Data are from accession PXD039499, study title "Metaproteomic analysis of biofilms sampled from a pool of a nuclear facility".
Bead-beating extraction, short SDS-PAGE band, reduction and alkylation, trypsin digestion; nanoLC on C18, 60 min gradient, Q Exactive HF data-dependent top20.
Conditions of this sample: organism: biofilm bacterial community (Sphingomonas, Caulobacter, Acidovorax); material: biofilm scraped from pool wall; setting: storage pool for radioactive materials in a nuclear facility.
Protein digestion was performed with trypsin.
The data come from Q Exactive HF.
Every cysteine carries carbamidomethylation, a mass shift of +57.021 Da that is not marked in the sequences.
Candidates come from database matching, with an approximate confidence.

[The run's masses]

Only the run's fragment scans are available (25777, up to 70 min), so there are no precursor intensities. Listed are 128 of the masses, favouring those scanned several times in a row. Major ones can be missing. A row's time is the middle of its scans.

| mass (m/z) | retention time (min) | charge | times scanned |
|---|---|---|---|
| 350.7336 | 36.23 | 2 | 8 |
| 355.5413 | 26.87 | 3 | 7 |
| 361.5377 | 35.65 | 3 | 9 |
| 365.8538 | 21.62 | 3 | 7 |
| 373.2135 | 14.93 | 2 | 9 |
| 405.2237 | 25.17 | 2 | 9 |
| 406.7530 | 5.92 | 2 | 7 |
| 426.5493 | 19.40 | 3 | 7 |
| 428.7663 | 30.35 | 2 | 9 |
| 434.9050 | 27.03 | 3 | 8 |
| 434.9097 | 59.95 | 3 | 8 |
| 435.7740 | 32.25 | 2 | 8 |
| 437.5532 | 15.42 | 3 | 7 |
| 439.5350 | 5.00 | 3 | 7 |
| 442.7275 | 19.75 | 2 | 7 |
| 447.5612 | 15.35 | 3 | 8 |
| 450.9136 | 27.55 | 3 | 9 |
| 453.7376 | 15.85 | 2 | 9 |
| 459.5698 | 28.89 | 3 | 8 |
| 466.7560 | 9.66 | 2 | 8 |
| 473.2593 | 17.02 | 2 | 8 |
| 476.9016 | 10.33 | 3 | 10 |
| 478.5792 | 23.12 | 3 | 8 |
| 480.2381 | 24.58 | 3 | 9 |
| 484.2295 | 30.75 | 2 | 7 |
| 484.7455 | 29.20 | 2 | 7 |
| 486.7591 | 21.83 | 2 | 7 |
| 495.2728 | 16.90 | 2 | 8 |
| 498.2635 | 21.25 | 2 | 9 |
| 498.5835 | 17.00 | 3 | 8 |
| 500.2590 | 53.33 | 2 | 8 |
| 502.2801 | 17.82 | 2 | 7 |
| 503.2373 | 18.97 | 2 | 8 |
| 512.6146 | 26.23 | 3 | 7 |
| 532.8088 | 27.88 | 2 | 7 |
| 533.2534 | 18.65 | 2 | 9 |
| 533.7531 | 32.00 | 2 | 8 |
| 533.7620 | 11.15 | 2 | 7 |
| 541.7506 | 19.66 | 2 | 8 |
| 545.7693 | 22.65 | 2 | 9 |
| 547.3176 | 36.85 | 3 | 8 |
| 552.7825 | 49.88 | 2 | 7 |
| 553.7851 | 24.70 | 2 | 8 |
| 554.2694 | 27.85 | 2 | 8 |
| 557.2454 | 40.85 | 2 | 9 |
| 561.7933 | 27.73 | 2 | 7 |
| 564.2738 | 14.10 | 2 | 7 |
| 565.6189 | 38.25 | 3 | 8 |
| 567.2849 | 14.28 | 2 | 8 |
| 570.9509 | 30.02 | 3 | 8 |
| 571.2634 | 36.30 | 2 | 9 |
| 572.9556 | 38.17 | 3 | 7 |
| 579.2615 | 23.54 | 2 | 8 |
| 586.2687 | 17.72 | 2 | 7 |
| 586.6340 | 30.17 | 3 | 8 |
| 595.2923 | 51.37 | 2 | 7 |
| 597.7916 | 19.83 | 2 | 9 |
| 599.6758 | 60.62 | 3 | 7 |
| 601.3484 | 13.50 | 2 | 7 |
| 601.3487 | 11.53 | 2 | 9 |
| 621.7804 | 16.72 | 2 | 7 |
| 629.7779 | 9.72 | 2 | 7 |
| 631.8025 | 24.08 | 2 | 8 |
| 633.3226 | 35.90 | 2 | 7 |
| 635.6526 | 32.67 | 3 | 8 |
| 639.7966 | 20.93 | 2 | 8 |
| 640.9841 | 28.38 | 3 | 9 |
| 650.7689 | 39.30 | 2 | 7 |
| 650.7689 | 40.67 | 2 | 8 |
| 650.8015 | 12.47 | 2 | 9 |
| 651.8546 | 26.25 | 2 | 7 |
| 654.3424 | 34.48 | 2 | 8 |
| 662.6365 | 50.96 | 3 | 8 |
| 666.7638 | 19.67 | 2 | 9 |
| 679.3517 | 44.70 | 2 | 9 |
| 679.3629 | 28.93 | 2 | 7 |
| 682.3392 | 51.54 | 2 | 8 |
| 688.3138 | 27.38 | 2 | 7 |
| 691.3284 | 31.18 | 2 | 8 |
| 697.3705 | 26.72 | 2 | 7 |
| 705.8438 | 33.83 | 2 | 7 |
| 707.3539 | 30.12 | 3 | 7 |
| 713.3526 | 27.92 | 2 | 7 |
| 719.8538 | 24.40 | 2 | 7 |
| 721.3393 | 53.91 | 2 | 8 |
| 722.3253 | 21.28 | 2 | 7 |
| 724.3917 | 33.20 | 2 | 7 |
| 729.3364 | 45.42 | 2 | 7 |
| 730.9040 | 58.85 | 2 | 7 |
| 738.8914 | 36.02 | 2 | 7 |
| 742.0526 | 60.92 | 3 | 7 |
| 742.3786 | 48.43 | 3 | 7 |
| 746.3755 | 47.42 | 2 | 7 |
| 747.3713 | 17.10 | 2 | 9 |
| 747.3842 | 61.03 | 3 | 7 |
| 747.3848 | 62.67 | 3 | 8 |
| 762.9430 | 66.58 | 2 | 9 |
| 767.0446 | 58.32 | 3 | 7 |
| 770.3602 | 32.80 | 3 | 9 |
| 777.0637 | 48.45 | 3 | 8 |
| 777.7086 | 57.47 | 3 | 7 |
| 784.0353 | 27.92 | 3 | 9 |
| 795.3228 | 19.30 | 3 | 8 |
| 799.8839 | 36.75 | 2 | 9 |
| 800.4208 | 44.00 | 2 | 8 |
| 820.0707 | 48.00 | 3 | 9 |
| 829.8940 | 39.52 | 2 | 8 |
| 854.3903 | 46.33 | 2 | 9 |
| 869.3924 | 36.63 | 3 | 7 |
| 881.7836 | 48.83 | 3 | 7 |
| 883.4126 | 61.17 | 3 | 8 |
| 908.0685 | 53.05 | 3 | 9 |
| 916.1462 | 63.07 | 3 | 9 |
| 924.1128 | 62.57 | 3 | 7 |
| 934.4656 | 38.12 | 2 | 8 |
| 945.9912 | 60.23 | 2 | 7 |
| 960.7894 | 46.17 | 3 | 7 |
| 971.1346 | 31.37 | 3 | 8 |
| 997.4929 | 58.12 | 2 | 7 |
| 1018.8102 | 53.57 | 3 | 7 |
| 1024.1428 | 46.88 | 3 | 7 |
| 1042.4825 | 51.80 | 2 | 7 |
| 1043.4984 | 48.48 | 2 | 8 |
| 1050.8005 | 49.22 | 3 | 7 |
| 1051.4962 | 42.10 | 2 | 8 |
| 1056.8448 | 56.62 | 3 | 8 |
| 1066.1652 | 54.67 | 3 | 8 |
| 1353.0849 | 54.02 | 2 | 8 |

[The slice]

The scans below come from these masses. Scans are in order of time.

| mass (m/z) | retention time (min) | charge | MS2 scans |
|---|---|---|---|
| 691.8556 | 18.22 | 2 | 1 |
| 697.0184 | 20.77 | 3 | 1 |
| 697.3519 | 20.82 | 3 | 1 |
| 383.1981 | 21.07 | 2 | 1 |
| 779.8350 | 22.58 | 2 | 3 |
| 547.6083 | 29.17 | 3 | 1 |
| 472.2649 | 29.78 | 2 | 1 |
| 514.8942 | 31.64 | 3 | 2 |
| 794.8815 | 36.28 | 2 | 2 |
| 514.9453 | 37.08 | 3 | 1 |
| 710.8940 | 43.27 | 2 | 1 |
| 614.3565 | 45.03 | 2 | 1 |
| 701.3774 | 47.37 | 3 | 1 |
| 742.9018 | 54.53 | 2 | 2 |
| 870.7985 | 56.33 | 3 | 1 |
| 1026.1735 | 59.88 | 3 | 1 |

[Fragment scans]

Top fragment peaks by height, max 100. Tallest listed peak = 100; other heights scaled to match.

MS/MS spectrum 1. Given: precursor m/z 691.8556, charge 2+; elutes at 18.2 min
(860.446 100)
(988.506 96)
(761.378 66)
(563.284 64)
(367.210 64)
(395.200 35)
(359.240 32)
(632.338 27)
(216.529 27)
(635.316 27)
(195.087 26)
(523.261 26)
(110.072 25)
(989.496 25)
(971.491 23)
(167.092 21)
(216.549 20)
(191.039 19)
Possible peptides:
1) ISGHQVETGDALR | 99%
Labelled peaks: 110.072: imm H, 167.092: internal GH-CO, 195.087: internal GH, 359.240: y3+, 367.210: a4+, 395.200: b4+, 523.261: b5+, 563.284: y10++, 632.338: y6+, 635.316: y12++, 761.378: y7+, 860.446: y8+, 988.506: y9+

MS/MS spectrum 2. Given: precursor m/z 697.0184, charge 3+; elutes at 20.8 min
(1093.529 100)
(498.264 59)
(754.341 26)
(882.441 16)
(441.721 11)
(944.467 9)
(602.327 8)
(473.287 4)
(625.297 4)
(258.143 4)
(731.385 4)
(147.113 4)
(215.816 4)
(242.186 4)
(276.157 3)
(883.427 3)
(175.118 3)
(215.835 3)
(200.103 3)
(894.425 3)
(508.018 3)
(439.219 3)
Possible peptides:
1) DPKNNLEALEDFEKAAGAR picked at isotope +1 | 20%
2) LEPGVNPSHLMNLFTYEK | 10%
3) LKWMQSELNVEEVVNDR | 5%
Labelled peaks (first sequence): 175.118: y1+, 200.103: internal AAG, 441.721: b8++, 498.264: b9++, 882.441: b8+, 1093.529: y10+

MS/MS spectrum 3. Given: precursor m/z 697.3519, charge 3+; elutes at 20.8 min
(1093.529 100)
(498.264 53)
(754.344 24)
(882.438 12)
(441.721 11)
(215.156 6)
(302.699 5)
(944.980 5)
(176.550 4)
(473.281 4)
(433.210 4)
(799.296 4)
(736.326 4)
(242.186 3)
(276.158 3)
Possible peptides:
1) DPKNNLEALEDFEKAAGAR picked at isotope +2 | 55%
Labelled peaks: 433.210: b8-NH3++, 441.721: b8++, 498.264: b9++, 882.438: b8+, 1093.529: y10+

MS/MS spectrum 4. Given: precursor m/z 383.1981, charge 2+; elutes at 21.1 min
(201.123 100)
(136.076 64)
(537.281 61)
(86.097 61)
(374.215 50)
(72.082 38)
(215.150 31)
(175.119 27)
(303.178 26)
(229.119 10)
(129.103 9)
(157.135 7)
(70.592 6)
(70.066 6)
Possible peptides:
1) DLYAGAR | 80%
Labelled peaks: 86.097: imm L/I, 136.076: imm Y, 175.119: y1+, 201.123: a2+, 229.119: b2+, 303.178: y3+, 374.215: y4+, 537.281: y5+

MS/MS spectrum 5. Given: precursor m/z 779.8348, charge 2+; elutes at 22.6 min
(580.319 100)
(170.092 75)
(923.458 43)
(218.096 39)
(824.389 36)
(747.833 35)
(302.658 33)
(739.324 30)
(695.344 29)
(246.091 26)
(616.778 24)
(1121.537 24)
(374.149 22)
Possible peptides:
1) NMQDM[Oxidation]VEDYRNK | 99%
Labelled peaks: 218.096: a2+, 246.091: b2+, 374.149: b3+, 580.319: y4+, 695.344: y5+, 747.833: precursor-CH4SO++, 824.389: y6+, 923.458: y7+

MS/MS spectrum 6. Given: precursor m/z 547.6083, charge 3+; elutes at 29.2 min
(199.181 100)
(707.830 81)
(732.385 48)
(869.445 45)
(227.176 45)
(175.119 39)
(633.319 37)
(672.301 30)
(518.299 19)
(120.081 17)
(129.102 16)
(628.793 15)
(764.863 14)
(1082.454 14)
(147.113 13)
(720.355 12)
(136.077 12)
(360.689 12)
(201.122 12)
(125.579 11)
Possible peptides:
1) ILASEEEHVDTLER | 99%
Labelled peaks: 175.119: y1+, 199.181: a2+, 227.176: b2+, 518.299: y4+, 628.793: y10++, 633.319: y5+, 672.301: y11++, 707.830: y12++, 732.385: y6+, 869.445: y7+

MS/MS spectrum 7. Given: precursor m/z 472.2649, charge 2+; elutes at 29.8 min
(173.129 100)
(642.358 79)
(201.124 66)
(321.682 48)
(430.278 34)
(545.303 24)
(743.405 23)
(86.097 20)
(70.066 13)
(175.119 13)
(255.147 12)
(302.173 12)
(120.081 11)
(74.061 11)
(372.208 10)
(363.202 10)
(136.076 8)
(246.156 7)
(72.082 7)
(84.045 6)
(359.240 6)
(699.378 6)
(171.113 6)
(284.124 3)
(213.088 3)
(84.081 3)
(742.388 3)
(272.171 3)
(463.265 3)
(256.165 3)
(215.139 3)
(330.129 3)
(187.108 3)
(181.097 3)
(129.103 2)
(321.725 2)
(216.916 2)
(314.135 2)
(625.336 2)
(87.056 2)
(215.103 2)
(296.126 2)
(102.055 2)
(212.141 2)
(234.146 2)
Possible peptides:
1) SLTPDAIAR | 99%
Labelled peaks: 70.066: imm P, 74.061: imm T, 86.097: imm L/I, 173.129: a2+, 175.119: y1+, 201.124: b2+, 213.088: internal PD, 215.139: internal LT, 246.156: y2+, 256.165: internal AIA, 284.124: internal PDA, 296.126: internal TPD-H2O, 302.173: b3+, 314.135: internal TPD, 321.682: y6++, 359.240: y3+, 363.202: y7-H2O++, 372.208: y7++, 430.278: y4+, 545.303: y5+, 625.336: y6-NH3+, 642.358: y6+, 743.405: y7+

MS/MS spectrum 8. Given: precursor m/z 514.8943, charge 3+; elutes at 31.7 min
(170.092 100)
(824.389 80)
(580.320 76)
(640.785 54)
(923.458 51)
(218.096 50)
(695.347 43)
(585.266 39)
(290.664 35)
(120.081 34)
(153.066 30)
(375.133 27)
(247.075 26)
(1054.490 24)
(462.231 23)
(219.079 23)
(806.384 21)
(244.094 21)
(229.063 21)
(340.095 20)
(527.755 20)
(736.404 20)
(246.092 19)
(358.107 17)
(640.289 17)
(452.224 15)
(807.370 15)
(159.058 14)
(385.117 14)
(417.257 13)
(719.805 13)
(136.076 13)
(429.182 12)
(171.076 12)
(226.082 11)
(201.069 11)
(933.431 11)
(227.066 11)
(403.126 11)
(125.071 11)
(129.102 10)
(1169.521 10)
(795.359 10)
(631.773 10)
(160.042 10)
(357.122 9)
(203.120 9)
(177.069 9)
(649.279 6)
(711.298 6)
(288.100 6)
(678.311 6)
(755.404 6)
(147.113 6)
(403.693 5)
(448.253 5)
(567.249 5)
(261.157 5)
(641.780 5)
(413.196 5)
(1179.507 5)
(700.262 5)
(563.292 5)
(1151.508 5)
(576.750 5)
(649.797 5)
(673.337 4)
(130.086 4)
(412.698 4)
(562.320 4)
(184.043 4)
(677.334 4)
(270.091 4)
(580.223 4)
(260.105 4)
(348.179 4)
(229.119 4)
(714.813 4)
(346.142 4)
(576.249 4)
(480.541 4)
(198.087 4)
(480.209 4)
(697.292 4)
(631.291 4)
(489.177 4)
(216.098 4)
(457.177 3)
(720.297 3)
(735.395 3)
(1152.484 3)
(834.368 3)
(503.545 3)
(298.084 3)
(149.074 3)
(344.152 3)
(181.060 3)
Against scan 5, this peptide measures about 15.99 Da lighter. Recurring here: scan 5's b2+, y4+, y5+, y6+ and y7+.
Possible peptides:
1) NMQDMVEDYRNK | 99%
Labelled peaks: 129.102: y1-H2O+, 130.086: y1-NH3+, 136.076: imm Y, 147.113: y1+, 216.098: internal QD-CO, 218.096: a2+, 219.079: internal DM-CO, 229.063: b2-NH3+, 229.119: internal VE, 244.094: internal QD, 246.092: b2+, 247.075: internal DM, 260.105: internal MQ, 261.157: y2+, 290.664: y4++, 346.142: internal DMV, 348.179: y5++, 357.122: b3-NH3+, 375.133: internal MQD, 403.693: y6-H2O++, 412.698: y6++, 417.257: y3+, 462.231: y7++, 489.177: b4+, 527.755: y8++, 563.292: y4-NH3+, 576.750: y9-NH3++, 580.320: y4+, 585.266: y9++, 640.289: y10-H2O++, 640.785: y10-NH3++, 677.334: y5-H2O+, 695.347: y5+, 714.813: y11++, 806.384: y6-H2O+, 807.370: y6-NH3+, 824.389: y6+, 923.458: y7+, 1054.490: y8+, 1151.508: y9-H2O+, 1169.521: y9+

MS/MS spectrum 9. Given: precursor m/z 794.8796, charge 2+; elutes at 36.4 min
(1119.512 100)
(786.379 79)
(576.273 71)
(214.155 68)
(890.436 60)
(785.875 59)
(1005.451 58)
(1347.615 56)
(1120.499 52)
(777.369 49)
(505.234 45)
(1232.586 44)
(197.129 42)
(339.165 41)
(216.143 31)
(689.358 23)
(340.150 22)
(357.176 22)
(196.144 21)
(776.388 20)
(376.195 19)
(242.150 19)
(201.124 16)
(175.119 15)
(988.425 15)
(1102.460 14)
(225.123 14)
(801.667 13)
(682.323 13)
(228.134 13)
Possible peptides:
1) QLDLNDNSLAENSR | 99%
Labelled peaks: 175.119: y1+, 201.124: internal SL, 214.155: a2+, 225.123: b2-NH3+, 228.134: internal LN, 242.150: b2+, 339.165: b3-H2O+, 340.150: b3-NH3+, 357.176: b3+, 376.195: y3+, 505.234: y4+, 576.273: y5+, 689.358: y6+, 776.388: y7+, 785.875: precursor-H2O++, 786.379: precursor-H2O++ isotope, 890.436: y8+, 988.425: y9-NH3+, 1005.451: y9+, 1119.512: y10+, 1232.586: y11+, 1347.615: y12+

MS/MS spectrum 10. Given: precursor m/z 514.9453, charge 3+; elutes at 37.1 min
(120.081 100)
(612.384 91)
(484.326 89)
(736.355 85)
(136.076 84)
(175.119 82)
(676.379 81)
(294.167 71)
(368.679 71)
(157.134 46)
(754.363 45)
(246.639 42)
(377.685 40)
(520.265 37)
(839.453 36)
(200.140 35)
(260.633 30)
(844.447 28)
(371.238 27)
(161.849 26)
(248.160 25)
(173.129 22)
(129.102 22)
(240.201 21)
Possible peptides:
1) RHPEFSIQLIM[Oxidation]R | 90%
Labelled peaks: 120.081: imm F, 175.119: y1+, 260.633: b4++, 294.167: b2+, 368.679: b6-H2O++, 371.238: y3-CH4SO+, 377.685: b6++, 484.326: y4-CH4SO+, 520.265: b4+, 612.384: y5-CH4SO+, 676.379: y5+, 736.355: b6-H2O+, 754.363: b6+

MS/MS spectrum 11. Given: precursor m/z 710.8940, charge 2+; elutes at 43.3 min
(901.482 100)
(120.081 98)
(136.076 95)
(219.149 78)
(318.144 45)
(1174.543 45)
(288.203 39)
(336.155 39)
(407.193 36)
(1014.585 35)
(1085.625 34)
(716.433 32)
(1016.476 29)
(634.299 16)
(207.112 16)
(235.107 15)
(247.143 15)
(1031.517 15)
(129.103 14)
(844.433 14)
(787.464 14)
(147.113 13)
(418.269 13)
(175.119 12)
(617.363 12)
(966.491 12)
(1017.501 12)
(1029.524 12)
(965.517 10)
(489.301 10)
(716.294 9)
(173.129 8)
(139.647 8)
Possible peptides:
1) ATYAINAVQASLAK | 99%
Labelled peaks: 129.103: y1-H2O+, 136.076: imm Y, 147.113: y1+, 318.144: b3-H2O+, 336.155: b3+, 407.193: b4+, 418.269: y4+, 489.301: y5+, 617.363: y6+, 716.433: y7+, 787.464: y8+, 1014.585: y10+, 1085.625: y11+

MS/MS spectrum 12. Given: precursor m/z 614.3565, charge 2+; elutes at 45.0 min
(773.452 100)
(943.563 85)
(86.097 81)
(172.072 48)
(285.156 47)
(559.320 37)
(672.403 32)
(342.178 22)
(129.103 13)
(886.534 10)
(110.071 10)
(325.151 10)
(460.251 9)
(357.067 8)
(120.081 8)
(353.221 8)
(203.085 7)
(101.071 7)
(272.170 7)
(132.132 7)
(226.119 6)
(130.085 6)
Possible peptides:
1) NGLGITIVSTPR | 99%
Labelled peaks: 86.097: imm L/I, 172.072: b2+, 272.170: y2+, 285.156: b3+, 325.151: b4-NH3+, 342.178: b4+, 460.251: y4+, 559.320: y5+, 672.403: y6+, 773.452: y7+, 886.534: y8+, 943.563: y9+

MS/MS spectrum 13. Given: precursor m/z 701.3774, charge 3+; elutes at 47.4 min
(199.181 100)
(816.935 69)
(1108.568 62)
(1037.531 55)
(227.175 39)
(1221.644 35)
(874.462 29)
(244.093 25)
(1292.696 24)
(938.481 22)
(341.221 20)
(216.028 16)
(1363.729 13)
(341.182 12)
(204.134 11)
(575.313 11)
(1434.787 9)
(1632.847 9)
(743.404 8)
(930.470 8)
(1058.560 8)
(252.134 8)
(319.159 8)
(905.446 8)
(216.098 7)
Possible peptides:
1) IINEPTAAALAYGLEKQDGK | 99%
Labelled peaks: 199.181: a2+, 204.134: y2+, 216.098: internal NE-CO, 227.175: b2+, 244.093: internal NE, 319.159: y3+, 341.182: internal PTAA, 341.221: b3+, 575.313: y5+, 816.935: y16++, 874.462: y8+, 938.481: y18++, 1037.531: y9+, 1108.568: y10+, 1221.644: y11+, 1292.696: y12+, 1363.729: y13+, 1434.787: y14+, 1632.847: y16+

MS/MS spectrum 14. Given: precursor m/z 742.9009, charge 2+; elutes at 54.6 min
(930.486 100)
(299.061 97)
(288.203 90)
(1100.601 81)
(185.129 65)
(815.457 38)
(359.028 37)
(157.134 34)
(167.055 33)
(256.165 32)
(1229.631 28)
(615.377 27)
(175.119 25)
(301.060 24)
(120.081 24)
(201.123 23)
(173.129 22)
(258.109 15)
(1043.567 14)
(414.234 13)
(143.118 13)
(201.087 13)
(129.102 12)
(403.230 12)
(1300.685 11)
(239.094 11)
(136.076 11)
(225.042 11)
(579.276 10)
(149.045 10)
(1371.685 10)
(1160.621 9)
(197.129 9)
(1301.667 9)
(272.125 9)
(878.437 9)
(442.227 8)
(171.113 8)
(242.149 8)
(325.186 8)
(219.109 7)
Possible peptides:
1) LAAEGIDAEVIDLR | 99%
Labelled peaks: 143.118: internal GI-CO, 157.134: a2+, 171.113: internal GI, 175.119: y1+, 185.129: b2+, 201.087: internal AE, 256.165: b3+, 258.109: internal AEG, 272.125: internal AAE, 288.203: y2+, 403.230: y3+, 414.234: a5+, 442.227: b5+, 615.377: y5+, 815.457: y7+, 930.486: y8+, 1043.567: y9+, 1100.601: y10+, 1229.631: y11+, 1300.685: y12+, 1371.685: y13+

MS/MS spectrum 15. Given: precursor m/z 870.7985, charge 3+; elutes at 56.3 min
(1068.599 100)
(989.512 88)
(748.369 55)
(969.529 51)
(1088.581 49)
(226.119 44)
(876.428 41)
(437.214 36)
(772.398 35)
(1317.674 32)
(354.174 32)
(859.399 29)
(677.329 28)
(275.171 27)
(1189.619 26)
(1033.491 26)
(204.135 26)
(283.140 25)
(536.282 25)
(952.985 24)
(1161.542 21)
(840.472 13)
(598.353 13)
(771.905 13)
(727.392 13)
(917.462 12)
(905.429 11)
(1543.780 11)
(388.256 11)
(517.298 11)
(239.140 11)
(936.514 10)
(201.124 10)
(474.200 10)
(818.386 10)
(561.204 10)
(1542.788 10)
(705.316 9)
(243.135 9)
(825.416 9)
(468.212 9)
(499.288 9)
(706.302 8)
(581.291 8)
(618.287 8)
Possible peptides:
1) VKVDGVEIEVPQGATVLQACELAGK | 99%
Labelled peaks: 201.124: internal TV, 204.135: y2+, 226.119: internal PQ, 243.135: internal EI, 275.171: y3+, 283.140: internal PQG, 388.256: y4+, 474.200: internal ACEL, 499.288: b5+, 517.298: y5+, 536.282: y10-NH3++, 598.353: b6+, 677.329: y6+, 727.392: b7+, 748.369: y7+, 771.905: y15++, 840.472: b8+, 859.399: y8-NH3+, 876.428: y8+, 969.529: b9+, 989.512: y9+, 1068.599: b10+, 1088.581: y10+, 1189.619: y11+, 1317.674: y13+, 1542.788: y15+, 1543.780: y15+ isotope

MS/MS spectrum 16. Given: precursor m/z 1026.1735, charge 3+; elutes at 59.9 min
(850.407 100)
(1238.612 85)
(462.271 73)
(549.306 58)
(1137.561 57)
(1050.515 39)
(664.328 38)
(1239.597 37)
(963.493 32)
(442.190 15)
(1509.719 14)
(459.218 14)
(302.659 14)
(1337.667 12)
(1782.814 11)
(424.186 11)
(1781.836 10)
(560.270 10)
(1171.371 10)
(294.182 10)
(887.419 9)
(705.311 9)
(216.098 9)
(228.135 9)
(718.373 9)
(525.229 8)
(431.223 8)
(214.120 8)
Possible peptides:
1) GSTNVTYSIGLTVANSGDVTSSIWDSPAFK picked at isotope +2 | 90%
Labelled peaks: 214.120: internal NV, 216.098: internal TN, 294.182: y2+, 431.223: a5+, 442.190: b5-NH3+, 459.218: b5+, 462.271: y4+, 549.306: y5+, 560.270: b6+, 664.328: y6+, 705.311: b7-H2O+, 850.407: y7+, 963.493: y8+, 1050.515: y9+, 1137.561: y10+, 1238.612: y11+, 1337.667: y12+, 1509.719: y14+, 1781.836: y17+

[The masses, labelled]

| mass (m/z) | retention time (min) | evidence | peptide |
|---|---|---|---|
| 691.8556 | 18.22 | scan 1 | ISGHQVETGDALR |
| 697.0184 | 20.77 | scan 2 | DPKNNLEALEDFEKAAGAR picked at isotope +1 (only a guess) |
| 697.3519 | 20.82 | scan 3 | DPKNNLEALEDFEKAAGAR picked at isotope +2 (uncertain) |
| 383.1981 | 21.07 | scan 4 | DLYAGAR (uncertain) |
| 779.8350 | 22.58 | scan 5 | NMQDM[Oxidation]VEDYRNK |
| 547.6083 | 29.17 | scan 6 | ILASEEEHVDTLER |
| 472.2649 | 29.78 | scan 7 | SLTPDAIAR |
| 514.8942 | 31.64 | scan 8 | NMQDMVEDYRNK |
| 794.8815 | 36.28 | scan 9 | QLDLNDNSLAENSR |
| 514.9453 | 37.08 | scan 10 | RHPEFSIQLIM[Oxidation]R |
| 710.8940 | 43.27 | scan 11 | ATYAINAVQASLAK |
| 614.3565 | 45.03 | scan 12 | NGLGITIVSTPR |
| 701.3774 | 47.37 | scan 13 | IINEPTAAALAYGLEKQDGK |
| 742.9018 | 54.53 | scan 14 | LAAEGIDAEVIDLR |
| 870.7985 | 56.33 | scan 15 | VKVDGVEIEVPQGATVLQACELAGK |
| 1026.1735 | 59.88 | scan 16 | GSTNVTYSIGLTVANSGDVTSSIWDSPAFK picked at isotope +2 |